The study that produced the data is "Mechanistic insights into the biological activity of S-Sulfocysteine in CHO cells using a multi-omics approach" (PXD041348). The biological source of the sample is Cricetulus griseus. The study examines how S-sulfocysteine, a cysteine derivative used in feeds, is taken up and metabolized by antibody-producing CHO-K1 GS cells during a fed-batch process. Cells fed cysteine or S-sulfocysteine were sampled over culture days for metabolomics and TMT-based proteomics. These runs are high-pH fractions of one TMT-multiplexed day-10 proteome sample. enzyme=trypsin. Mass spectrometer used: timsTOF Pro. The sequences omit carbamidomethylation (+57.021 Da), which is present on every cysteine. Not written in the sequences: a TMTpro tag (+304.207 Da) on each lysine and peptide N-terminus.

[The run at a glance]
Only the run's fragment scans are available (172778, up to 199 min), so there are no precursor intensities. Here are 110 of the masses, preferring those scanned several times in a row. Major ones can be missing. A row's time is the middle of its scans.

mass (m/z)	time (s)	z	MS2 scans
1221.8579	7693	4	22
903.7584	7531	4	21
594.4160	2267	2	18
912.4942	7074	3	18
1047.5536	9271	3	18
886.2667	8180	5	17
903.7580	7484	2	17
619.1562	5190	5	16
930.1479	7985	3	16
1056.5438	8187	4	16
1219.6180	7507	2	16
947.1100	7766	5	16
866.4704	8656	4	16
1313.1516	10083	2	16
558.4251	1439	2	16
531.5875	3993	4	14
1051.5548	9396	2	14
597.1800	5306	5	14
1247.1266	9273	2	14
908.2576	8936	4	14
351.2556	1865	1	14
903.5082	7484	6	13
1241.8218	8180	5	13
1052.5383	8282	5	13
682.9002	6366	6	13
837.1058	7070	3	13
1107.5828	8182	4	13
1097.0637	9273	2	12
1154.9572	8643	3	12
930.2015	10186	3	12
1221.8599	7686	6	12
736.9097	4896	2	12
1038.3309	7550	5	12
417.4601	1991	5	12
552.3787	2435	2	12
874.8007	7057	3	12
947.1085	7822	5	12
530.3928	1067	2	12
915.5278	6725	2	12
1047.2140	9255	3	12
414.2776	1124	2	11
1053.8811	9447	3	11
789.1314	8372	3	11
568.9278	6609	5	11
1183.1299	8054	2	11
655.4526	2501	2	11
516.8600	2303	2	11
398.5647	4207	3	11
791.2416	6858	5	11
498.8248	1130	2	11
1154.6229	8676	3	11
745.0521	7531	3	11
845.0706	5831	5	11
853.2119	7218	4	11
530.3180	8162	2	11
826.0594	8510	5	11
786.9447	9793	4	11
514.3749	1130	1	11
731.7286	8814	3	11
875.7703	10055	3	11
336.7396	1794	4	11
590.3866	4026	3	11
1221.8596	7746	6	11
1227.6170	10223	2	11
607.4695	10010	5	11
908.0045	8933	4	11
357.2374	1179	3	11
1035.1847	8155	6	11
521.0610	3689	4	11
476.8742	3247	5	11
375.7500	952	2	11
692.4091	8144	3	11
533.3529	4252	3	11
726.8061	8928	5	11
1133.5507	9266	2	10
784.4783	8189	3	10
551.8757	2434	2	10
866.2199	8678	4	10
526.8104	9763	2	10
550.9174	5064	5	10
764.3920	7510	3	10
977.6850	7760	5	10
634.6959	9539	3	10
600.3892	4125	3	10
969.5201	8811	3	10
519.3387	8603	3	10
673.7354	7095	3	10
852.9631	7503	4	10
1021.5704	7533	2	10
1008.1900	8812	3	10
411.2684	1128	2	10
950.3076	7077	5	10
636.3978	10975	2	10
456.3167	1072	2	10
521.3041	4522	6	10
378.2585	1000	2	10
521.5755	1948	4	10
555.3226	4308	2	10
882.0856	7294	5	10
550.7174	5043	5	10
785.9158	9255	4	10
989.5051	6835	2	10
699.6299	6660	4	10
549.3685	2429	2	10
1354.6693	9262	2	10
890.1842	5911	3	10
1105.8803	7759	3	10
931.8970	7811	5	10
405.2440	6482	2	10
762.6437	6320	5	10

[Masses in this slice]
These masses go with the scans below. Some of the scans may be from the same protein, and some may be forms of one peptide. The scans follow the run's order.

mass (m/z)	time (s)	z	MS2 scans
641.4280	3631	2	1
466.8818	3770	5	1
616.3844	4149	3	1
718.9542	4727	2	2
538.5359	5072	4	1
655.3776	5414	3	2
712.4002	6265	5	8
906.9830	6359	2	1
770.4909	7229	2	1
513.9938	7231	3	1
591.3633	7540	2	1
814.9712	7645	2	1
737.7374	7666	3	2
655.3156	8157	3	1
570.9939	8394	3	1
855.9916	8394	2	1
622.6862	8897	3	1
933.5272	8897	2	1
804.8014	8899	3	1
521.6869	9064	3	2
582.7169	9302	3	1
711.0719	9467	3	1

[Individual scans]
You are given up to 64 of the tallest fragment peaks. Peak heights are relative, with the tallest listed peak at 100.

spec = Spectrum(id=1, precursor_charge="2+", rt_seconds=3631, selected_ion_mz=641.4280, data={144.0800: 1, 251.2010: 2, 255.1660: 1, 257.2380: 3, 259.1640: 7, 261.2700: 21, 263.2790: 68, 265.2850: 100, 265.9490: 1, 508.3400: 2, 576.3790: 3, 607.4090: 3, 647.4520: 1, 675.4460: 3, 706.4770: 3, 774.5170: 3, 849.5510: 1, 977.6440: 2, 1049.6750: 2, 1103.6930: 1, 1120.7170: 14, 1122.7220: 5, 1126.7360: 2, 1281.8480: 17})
Fragment ions: no assignments
Match: none found

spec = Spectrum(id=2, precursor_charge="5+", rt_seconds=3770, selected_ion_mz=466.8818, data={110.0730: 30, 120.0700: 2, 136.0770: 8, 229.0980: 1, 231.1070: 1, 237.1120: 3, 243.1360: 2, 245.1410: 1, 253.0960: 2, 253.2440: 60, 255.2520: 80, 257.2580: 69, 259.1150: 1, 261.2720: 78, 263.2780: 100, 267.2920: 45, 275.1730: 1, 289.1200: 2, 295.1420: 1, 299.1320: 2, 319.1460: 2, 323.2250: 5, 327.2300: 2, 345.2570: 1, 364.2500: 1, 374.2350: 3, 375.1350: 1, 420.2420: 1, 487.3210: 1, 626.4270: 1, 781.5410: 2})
Fragment ions: no assignments
Match: unidentified

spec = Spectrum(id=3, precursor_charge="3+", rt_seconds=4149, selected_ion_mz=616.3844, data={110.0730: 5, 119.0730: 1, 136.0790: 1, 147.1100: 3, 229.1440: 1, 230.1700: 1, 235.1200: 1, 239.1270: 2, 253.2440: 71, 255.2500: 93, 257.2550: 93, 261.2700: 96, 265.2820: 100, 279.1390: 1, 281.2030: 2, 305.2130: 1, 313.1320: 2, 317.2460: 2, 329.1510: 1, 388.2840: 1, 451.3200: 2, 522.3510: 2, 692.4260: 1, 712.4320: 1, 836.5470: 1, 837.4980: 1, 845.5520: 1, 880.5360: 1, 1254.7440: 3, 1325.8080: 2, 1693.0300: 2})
Fragment ions: 305.2130 [intact tag], 451.3200 [y1], 522.3510 [y2], 880.5360 [y6], 1254.7440 [b6], 1325.8080 [b7]
Match: KETLSSAAK [90%]

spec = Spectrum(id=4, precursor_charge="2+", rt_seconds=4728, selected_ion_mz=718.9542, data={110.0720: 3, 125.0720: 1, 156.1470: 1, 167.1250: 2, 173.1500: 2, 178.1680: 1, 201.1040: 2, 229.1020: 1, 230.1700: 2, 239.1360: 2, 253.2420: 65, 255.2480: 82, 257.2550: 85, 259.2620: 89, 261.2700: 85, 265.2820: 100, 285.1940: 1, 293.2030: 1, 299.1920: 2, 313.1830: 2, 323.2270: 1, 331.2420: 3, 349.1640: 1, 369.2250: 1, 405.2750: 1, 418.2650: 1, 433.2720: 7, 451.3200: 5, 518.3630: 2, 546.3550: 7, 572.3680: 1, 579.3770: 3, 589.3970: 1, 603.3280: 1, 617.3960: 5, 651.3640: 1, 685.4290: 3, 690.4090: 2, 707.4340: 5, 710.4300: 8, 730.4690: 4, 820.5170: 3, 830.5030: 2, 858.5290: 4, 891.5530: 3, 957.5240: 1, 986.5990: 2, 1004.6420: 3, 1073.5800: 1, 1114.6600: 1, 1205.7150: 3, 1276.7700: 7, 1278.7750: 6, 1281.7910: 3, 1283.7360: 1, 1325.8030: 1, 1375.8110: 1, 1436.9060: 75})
Fragment ions: 405.2750 [a1], 433.2720 [b1], 451.3200 [y1], 518.3630 [a2], 546.3550 [b2], 579.3770 [y2], 589.3970 [a3], 617.3960 [b3], 690.4090 [y3-NH3], 707.4340 [y3], 730.4690 [b4], 820.5170 [y4], 858.5290 [b5], 891.5530 [y5], 986.5990 [b6], 1004.6420 [y6], 1436.9060 [precursor]
Match: QLALQQK [90%]

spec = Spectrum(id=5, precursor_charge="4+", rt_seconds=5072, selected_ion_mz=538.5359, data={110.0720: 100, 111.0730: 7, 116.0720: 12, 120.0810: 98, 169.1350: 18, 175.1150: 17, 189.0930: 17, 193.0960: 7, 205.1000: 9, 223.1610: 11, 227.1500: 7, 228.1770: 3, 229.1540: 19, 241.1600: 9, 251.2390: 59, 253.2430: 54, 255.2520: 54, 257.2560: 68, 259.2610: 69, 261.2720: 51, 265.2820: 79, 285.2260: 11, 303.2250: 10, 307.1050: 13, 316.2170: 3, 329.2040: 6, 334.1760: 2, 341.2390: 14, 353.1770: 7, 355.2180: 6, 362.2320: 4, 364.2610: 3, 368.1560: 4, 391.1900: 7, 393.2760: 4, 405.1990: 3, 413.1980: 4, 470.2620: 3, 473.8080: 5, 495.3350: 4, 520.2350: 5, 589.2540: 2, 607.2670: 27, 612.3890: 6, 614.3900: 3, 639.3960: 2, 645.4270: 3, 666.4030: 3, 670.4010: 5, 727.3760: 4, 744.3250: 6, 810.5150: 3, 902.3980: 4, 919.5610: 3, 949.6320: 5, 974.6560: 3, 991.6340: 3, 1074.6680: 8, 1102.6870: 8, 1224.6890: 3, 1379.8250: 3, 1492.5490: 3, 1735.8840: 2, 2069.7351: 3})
Fragment ions: 110.0720 [imm H], 120.0810 [imm F], 316.2170 [b3²⁺], 362.2320 [b1], 391.1900 [y3], 520.2350 [y4], 589.2540 [y10²⁺], 607.2670 [y5], 614.3900 [b3-NH3], 744.3250 [y6], 810.5150 [b5-NH3], 902.3980 [y8], 1074.6680 [a7], 1102.6870 [b7]
Match: GLRPVFQFGTHSESER [99%]

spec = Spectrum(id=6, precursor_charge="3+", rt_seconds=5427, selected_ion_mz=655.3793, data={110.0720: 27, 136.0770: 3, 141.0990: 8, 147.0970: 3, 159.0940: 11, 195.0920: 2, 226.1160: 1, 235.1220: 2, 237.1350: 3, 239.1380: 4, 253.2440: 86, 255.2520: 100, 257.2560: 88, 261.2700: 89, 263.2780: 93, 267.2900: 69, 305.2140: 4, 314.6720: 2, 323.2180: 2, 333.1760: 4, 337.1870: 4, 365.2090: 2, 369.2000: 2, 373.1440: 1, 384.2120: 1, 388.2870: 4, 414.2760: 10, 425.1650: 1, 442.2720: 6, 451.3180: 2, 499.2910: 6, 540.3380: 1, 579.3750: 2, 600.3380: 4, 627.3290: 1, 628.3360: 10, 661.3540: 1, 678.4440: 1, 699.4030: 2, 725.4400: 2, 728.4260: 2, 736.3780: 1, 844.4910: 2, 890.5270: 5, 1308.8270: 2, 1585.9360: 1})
Fragment ions: no assignments
Match: unidentified

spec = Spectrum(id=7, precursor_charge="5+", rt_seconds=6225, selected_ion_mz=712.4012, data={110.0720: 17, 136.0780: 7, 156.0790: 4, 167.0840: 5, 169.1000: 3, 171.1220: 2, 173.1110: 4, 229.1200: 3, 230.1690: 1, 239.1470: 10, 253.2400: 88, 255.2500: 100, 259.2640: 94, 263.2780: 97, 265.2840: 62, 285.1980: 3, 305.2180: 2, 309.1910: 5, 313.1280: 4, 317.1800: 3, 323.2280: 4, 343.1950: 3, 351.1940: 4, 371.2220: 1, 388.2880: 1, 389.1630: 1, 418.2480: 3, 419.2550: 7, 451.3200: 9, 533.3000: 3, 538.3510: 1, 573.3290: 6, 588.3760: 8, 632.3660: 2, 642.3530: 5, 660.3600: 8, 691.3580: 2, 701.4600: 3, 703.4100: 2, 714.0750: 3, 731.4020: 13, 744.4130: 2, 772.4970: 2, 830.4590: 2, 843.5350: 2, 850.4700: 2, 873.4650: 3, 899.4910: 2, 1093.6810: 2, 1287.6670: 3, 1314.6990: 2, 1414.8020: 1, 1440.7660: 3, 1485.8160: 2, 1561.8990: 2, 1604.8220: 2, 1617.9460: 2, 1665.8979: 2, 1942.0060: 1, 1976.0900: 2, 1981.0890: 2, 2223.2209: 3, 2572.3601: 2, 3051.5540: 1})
Fragment ions: no assignments
Match: unassigned

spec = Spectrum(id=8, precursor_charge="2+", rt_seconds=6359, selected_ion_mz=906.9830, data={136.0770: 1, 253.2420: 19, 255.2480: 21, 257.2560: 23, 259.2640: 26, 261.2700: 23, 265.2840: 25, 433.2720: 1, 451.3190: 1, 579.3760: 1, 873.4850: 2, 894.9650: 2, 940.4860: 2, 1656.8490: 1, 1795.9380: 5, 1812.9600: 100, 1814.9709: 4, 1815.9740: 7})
Fragment ions: 136.0770 [imm Y], 433.2720 [b1], 451.3190 [y1], 579.3760 [y2], 873.4850 [y4], 940.4860 [b5], 1812.9600 [precursor]
Match: QMFTQMYQK [90%]

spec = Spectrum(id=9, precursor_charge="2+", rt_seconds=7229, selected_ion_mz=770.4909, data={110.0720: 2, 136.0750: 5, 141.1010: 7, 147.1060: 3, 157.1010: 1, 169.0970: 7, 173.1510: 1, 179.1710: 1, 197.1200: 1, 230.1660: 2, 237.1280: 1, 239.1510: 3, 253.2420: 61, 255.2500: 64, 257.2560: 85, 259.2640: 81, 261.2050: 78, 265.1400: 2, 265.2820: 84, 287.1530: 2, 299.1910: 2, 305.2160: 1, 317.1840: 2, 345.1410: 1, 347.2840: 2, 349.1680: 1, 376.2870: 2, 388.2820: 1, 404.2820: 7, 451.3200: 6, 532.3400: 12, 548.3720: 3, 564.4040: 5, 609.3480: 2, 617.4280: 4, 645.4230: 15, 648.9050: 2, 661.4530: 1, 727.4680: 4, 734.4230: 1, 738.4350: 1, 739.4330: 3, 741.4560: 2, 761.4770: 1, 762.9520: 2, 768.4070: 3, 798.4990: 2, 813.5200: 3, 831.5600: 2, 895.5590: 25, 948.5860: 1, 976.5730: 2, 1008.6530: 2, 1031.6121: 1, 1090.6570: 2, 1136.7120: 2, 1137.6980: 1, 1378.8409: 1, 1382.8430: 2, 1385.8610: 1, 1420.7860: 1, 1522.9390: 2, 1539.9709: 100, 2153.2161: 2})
Fragment ions: 136.0750 [imm Y], 305.2160 [intact tag], 376.2870 [a1], 404.2820 [b1], 451.3200 [y1], 532.3400 [b2], 564.4040 [y2], 617.4280 [a3], 645.4230 [b3], 727.4680 [y3], 761.4770 [precursor-H2O²⁺], 798.4990 [y4], 813.5200 [b5], 895.5590 [y5], 948.5860 [a6], 976.5730 [b6], 1008.6530 [y6], 1136.7120 [y7], 1539.9709 [precursor]
Match: VQLPAYLK [90%]

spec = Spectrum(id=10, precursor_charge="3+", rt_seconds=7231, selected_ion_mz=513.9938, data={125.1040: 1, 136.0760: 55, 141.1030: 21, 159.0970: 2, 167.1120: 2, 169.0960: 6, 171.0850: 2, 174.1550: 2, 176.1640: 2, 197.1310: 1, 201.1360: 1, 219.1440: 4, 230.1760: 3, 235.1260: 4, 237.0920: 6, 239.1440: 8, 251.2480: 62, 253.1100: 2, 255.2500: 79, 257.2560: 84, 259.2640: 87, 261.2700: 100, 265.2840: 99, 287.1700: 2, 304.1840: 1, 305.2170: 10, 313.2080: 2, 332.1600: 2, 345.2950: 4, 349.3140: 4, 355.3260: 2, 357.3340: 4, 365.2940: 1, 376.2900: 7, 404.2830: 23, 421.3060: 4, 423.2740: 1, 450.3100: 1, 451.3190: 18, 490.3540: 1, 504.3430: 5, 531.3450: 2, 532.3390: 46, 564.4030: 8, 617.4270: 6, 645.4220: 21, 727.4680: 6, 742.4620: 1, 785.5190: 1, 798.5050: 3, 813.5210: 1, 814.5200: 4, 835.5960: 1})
The same neutral mass as scan 9, at another charge and at about the same time. Recurring here: scan 9's b1, b2, b3, b5, y1, y2, y3 and y4.
Fragment ions: 136.0760 [imm Y], 305.2170 [intact tag], 332.1600 [internal PAY], 376.2900 [a1], 404.2830 [b1], 451.3190 [y1], 504.3430 [a2], 532.3390 [b2], 564.4030 [y2], 617.4270 [a3], 645.4220 [b3], 727.4680 [y3], 785.5190 [a5], 798.5050 [y4], 813.5210 [b5]
Match: VQLPAYLK [99%]

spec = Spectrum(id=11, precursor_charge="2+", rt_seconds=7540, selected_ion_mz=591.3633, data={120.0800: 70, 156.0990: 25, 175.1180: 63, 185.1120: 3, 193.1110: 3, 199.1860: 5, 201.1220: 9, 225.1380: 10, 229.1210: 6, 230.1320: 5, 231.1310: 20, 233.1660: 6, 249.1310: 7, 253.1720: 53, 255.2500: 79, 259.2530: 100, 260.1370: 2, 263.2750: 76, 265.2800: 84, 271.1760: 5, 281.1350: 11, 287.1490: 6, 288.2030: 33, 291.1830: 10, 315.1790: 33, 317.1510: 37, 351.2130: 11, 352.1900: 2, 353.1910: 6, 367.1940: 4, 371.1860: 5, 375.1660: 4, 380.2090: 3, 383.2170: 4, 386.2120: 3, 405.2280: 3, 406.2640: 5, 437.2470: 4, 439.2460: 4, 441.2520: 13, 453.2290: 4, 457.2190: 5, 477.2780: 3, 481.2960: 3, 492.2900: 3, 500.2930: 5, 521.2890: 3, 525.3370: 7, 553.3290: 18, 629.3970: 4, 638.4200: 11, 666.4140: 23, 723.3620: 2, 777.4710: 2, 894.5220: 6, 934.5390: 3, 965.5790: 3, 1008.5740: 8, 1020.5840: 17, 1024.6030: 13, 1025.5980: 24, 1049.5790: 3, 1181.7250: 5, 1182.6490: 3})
Fragment ions: 120.0800 [imm F], 175.1180 [y1], 271.1760 [y2-NH3], 288.2030 [y2], 406.2640 [b1], 525.3370 [a2], 553.3290 [b2], 629.3970 [y5], 638.4200 [a3], 666.4140 [b3], 894.5220 [b5], 1181.7250 [precursor]
Match: TFLDILR [30%]

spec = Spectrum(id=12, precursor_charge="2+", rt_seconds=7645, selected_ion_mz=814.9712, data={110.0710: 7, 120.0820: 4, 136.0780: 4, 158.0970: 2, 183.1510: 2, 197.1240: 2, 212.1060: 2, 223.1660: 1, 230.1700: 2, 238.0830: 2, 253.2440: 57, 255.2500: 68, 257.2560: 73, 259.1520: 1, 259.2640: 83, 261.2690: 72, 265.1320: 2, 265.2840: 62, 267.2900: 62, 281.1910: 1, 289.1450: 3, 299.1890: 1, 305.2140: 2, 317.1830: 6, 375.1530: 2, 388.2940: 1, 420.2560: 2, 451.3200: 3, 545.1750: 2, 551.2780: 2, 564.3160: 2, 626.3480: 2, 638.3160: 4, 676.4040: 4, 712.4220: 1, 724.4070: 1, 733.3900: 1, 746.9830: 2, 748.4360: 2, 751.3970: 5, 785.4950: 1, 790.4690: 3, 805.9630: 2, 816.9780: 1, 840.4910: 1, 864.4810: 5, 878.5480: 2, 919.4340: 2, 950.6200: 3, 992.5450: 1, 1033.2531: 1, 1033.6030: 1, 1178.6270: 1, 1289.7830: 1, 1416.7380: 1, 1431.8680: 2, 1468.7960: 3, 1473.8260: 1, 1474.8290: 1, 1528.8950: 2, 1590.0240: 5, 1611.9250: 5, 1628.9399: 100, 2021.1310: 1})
Fragment ions: 305.2140 [intact tag], 451.3200 [y1], 551.2780 [b2], 638.3160 [b3], 733.3900 [b4-H2O], 748.4360 [y3-NH3], 751.3970 [b4], 805.9630 [precursor-H2O²⁺], 864.4810 [b5], 878.5480 [y4], 992.5450 [b6], 1178.6270 [b7], 1628.9399 [precursor]
Match: DMSIIQWK [90%]

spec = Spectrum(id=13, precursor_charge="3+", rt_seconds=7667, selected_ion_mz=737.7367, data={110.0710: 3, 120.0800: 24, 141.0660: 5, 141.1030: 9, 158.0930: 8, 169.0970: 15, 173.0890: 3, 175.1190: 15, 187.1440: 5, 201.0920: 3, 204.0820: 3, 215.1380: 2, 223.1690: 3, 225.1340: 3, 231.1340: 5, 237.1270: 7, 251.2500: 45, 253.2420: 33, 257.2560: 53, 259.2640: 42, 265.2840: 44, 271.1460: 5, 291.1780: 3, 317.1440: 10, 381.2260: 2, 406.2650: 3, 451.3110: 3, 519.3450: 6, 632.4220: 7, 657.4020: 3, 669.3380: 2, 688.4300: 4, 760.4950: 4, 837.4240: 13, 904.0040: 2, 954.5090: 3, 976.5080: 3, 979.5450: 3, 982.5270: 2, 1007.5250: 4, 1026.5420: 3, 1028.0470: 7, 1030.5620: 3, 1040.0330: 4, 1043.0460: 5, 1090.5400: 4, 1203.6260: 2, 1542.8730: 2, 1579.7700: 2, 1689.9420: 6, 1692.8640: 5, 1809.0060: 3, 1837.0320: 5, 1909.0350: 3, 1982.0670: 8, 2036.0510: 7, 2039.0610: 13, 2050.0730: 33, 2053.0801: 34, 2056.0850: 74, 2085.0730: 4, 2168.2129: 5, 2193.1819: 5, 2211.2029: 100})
Fragment ions: 120.0800 [imm F], 158.0930 [y1-NH3], 175.1190 [y1], 406.2650 [b1], 519.3450 [b2], 632.4220 [b3], 669.3380 [y5], 760.4950 [b4], 837.4240 [y7], 954.5090 [b14²⁺], 976.5080 [y8-NH3], 1090.5400 [y9-NH3], 1203.6260 [y10-NH3], 1542.8730 [b11], 1579.7700 [y13], 1689.9420 [b12], 1692.8640 [y14], 1809.0060 [a13], 1837.0320 [b13], 2211.2029 [precursor]
Match: TILQCALNRPAFFAER [99%]

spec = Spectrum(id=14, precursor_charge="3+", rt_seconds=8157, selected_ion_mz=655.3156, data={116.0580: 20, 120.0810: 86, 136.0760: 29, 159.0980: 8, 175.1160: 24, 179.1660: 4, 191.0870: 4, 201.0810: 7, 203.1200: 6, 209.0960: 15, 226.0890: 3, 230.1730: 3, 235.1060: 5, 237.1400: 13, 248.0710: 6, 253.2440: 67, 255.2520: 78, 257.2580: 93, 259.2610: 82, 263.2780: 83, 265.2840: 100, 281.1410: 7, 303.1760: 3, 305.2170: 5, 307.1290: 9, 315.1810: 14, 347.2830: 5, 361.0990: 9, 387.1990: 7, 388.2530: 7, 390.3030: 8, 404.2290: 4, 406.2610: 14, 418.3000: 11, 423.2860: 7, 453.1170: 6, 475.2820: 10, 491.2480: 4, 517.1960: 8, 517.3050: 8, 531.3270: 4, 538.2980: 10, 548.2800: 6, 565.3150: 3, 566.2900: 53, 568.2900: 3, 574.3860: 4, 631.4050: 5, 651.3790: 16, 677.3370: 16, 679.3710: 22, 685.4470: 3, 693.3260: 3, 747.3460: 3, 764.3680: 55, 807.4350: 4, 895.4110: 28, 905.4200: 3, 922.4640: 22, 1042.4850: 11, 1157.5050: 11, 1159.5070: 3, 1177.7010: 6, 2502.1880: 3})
Fragment ions: 120.0810 [imm F], 175.1160 [y1], 303.1760 [y2], 387.1990 [y3-NH3], 404.2290 [y3], 406.2610 [b1], 517.3050 [y4], 538.2980 [a2], 548.2800 [b2-H2O], 566.2900 [b2], 651.3790 [a3], 677.3370 [y5], 679.3710 [b3], 747.3460 [y6-NH3], 764.3680 [y6], 807.4350 [b4], 895.4110 [y7], 905.4200 [b5-NH3], 922.4640 [b5], 1042.4850 [y8], 1157.5050 [y9]
Match: TCLQDFMSCITQR [99%]

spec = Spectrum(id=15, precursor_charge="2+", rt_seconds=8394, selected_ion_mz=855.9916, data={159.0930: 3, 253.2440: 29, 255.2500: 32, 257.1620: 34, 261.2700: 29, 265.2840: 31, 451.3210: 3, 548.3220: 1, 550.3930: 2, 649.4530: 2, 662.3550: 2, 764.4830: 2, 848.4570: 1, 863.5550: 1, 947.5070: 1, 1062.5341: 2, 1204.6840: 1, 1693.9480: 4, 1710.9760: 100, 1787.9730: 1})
Fragment ions: 159.0930 [imm W], 451.3210 [y1], 548.3220 [b2], 550.3930 [y2], 649.4530 [y3], 662.3550 [b3], 764.4830 [y4], 863.5550 [y5], 947.5070 [b5], 1062.5341 [b6], 1710.9760 [precursor]
Match: GWNWVDVVK [90%]

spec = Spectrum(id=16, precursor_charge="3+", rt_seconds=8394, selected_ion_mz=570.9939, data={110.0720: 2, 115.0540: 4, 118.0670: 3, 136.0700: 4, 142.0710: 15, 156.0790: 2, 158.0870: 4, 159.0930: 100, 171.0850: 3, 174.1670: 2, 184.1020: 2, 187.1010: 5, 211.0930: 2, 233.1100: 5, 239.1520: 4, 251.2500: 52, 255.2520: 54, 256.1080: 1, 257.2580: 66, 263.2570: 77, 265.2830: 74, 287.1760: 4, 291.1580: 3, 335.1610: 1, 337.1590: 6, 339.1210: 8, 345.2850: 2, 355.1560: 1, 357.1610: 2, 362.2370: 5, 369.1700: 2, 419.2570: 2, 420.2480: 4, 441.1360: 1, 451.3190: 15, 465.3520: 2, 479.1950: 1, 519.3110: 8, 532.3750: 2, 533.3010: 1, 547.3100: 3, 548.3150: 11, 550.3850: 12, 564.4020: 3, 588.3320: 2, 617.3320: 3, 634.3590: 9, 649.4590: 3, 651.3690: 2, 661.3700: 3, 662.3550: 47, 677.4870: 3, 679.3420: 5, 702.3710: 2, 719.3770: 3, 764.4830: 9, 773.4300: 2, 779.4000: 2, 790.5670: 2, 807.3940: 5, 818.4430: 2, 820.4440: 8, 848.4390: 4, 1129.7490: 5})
Same neutral mass as scan 15, in a different charge state and at about the same time. Recurring here: that scan's b2, b3, y1, y2, y3 and y4.
Fragment ions: 159.0930 [imm W], 362.2370 [b1], 451.3190 [y1], 532.3750 [y2-H2O], 548.3150 [b2], 550.3850 [y2], 634.3590 [a3], 649.4590 [y3], 662.3550 [b3], 764.4830 [y4], 820.4440 [a4], 848.4390 [b4]
Match: GWNWVDVVK [90%]

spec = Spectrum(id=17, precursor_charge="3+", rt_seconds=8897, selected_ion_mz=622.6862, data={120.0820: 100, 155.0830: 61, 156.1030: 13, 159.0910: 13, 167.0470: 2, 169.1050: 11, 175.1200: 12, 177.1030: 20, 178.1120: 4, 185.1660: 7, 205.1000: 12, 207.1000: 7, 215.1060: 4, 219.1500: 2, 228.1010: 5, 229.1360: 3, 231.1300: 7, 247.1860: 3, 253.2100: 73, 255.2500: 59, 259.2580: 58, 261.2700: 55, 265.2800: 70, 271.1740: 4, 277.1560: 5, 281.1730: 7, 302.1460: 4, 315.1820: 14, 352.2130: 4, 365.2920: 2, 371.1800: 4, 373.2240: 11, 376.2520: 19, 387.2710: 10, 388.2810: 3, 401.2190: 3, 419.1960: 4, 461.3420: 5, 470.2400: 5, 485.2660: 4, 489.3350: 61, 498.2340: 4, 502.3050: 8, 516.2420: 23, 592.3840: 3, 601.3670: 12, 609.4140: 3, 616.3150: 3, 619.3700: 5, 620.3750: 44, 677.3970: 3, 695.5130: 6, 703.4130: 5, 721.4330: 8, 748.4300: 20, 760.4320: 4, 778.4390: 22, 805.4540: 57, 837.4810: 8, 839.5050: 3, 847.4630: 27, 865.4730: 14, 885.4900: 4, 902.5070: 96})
Fragment ions: 120.0820 [imm F], 155.0830 [internal PG], 175.1200 [y1], 271.1740 [y2-NH3], 376.2520 [b1], 387.2710 [y3], 401.2190 [internal VPGF], 461.3420 [a2], 485.2660 [y4-NH3], 489.3350 [b2], 502.3050 [y4], 516.2420 [internal PGFVD], 592.3840 [a3], 601.3670 [y5], 620.3750 [b3], 703.4130 [b4-H2O], 721.4330 [b4], 748.4300 [y6], 760.4320 [b5-H2O], 778.4390 [b5], 805.4540 [y7], 837.4810 [a6], 847.4630 [b6-H2O], 865.4730 [b6], 885.4900 [y8-NH3], 902.5070 [y8]
Match: ALMTGSVPGFVDVIR [99%]

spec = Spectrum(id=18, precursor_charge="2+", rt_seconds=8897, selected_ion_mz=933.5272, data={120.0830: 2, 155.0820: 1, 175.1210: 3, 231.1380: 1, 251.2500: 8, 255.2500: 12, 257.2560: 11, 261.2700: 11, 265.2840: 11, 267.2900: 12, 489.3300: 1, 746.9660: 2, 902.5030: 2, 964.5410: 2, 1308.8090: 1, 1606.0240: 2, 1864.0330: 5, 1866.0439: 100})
Same neutral mass as scan 17, in a different charge state and at about the same time. Recurring here: that scan's b2, y1 and y8.
Fragment ions: 120.0830 [imm F], 175.1210 [y1], 489.3300 [b2], 902.5030 [y8], 964.5410 [b7], 1866.0439 [precursor]
Match: ALMTGSVPGFVDVIR [60%]

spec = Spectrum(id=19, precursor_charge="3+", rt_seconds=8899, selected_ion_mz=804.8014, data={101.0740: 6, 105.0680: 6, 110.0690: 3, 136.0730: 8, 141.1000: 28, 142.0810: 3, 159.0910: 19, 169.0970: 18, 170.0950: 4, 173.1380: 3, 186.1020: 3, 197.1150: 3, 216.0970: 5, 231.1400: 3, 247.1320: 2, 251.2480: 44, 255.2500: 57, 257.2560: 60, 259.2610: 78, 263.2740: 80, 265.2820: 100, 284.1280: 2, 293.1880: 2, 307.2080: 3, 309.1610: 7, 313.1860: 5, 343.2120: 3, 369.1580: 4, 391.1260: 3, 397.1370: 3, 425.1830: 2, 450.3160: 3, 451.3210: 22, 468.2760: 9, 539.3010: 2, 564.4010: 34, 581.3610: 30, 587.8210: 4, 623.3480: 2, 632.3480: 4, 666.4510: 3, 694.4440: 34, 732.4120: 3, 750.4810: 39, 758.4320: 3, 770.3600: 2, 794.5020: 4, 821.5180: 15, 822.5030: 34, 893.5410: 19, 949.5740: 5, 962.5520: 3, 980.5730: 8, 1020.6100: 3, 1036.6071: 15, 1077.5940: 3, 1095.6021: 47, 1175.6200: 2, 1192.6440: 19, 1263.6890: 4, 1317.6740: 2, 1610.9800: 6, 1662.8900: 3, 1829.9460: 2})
Fragment ions: 136.0730 [imm Y], 159.0910 [imm W], 313.1860 [internal LQA], 451.3210 [y1], 468.2760 [b1], 564.4010 [y2], 581.3610 [b2], 666.4510 [a3], 694.4440 [b3], 750.4810 [y3], 794.5020 [a4], 821.5180 [y4], 822.5030 [b4], 893.5410 [b5], 949.5740 [y5], 962.5520 [b6-H2O], 980.5730 [b6], 1036.6071 [y6], 1077.5940 [b7-H2O], 1095.6021 [b7], 1175.6200 [b8-NH3], 1192.6440 [b8], 1263.6890 [b9], 1662.8900 [b13]
Match: YILQASDPAISQAWIK [99%]

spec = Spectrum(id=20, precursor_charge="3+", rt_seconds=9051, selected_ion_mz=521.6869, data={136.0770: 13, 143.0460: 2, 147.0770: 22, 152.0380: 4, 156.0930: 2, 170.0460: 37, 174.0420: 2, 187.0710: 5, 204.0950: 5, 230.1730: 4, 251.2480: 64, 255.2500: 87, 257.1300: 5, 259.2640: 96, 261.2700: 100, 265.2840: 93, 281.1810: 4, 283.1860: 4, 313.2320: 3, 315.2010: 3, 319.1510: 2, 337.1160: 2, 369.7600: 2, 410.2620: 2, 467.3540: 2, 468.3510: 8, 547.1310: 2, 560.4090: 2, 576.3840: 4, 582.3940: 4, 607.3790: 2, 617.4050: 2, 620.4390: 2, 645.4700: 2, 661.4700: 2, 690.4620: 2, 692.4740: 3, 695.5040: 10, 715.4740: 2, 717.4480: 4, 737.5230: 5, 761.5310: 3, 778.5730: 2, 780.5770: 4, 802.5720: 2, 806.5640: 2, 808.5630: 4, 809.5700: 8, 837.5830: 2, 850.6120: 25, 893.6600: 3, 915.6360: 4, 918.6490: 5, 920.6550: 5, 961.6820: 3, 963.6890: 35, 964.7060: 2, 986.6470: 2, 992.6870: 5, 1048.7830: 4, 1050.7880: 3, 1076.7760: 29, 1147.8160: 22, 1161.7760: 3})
Fragment ions: 147.0770 [y1], 187.0710 [y2-NH3], 737.5230 [b1], 850.6120 [b2], 963.6890 [b3], 1048.7830 [a4], 1076.7760 [b4], 1147.8160 [b5]
Match: KLLLAIVGQ [99%]

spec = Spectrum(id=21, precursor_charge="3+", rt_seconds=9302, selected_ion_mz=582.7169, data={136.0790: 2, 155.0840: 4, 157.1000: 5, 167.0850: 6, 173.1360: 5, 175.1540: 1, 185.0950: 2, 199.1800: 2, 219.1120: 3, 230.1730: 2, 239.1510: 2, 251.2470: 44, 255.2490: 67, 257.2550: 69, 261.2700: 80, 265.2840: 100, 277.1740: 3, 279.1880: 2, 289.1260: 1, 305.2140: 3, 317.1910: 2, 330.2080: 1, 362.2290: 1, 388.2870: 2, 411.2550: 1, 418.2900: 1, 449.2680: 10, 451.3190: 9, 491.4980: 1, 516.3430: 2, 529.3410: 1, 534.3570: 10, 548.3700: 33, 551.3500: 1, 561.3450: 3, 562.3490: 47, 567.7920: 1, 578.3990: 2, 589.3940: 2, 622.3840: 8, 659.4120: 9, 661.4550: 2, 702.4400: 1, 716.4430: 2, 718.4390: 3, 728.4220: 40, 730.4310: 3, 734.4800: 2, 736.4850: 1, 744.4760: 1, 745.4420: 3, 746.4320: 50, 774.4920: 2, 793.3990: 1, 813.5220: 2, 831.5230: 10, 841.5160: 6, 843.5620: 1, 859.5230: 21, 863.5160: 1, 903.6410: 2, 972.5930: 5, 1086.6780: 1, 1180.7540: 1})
Fragment ions: 305.2140 [intact tag], 362.2290 [b1], 449.2680 [b2], 451.3190 [y1], 534.3570 [a3], 548.3700 [y2], 562.3490 [b3], 659.4120 [b4], 661.4550 [y3], 718.4390 [a5], 728.4220 [b5-H2O], 746.4320 [b5], 831.5230 [a6], 841.5160 [b6-H2O], 859.5230 [b6], 972.5930 [b7], 1180.7540 [b9-H2O]
Match: GSLPSLLLLPK [99%]

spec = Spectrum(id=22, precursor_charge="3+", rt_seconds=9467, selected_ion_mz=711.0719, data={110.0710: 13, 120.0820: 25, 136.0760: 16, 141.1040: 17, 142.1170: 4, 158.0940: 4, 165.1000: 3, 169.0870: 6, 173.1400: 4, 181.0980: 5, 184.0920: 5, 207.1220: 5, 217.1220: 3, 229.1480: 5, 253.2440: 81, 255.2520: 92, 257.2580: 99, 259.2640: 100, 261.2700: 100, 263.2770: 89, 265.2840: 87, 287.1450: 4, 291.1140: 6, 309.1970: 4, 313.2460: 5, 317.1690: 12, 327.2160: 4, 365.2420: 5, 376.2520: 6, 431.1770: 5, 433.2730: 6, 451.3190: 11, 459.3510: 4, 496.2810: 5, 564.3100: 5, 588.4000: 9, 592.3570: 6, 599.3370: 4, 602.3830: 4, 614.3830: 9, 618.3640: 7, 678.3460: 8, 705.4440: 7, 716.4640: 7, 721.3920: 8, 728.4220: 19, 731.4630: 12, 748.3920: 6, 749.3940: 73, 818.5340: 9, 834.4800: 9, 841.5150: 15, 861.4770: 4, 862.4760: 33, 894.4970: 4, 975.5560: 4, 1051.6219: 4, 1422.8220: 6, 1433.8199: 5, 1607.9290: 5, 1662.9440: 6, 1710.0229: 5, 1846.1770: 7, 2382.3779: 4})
Fragment ions: 136.0760 [imm Y], 433.2730 [b1], 451.3190 [y1], 564.3100 [b2], 614.3830 [y2], 678.3460 [b3], 721.3920 [a4], 728.4220 [y3], 749.3940 [b4], 834.4800 [a5], 841.5150 [y4], 862.4760 [b5], 975.5560 [b6]
Match: QMNAIIDTVINYK [99%]

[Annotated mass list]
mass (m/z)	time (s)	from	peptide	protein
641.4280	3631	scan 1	unknown	-
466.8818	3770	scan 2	unknown	-
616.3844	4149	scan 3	KETLSSAAK	Eml4
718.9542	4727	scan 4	QLALQQK	Phldb1
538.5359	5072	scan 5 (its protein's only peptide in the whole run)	GLRPVFQFGTHSESER	Clptm1l (rests on one peptide)
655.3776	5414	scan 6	unknown	-
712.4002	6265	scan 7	unknown	-
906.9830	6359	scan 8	QMFTQMYQK	Anxa7
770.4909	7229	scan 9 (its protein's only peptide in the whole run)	VQLPAYLK	Cisd2 (rests on one peptide)
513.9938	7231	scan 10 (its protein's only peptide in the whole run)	VQLPAYLK	Cisd2 (rests on one peptide)
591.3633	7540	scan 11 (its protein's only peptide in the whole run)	TFLDILR (only a guess)	Zinc finger with KRAB and SCAN domains 2 (A0A8C2MW60), if the peptide is right (rests on one peptide)
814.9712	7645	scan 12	DMSIIQWK	Eml4
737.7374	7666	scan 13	TILQCALNRPAFFAER	Anxa7
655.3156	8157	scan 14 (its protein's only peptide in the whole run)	TCLQDFMSCITQR	Protein PML (A0A8C2LMX5) (rests on one peptide)
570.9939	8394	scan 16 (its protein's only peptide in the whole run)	GWNWVDVVK	Rwdd4 (rests on one peptide)
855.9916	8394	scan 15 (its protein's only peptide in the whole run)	GWNWVDVVK	Rwdd4 (rests on one peptide)
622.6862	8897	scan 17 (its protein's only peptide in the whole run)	ALMTGSVPGFVDVIR	Pigg (rests on one peptide)
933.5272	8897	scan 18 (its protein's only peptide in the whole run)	ALMTGSVPGFVDVIR (uncertain)	Pigg, if the peptide is right (rests on one peptide)
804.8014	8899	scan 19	YILQASDPAISQAWIK	Arhgef25
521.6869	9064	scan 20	KLLLAIVGQ	Anxa7
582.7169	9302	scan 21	GSLPSLLLLPK	Arhgef25
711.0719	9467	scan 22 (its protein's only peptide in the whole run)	QMNAIIDTVINYK	Probable global transcription activator SNF2L2 isoform X7 (A0A9J7JJ57) (rests on one peptide)

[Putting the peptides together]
- Scans 3 and 12: 2 peptides of Echinoderm microtubule-associated protein-like 4 (Eml4, A0A8C2QCD9). These scans cover residues 104-112 and 867-874 of its 988 residues.
- Scans 8, 13 and 20: 3 peptides of Annexin (Anxa7, A0A8C2M2V3). These scans cover residues 384-399, 431-439 and 455-463 of its 463 residues.
- Scans 19 and 21: 2 peptides of Rho guanine nucleotide exchange factor 25 (Arhgef25, A0A9J7JAN2). These scans cover residues 481-496 and 558-568 of its 616 residues.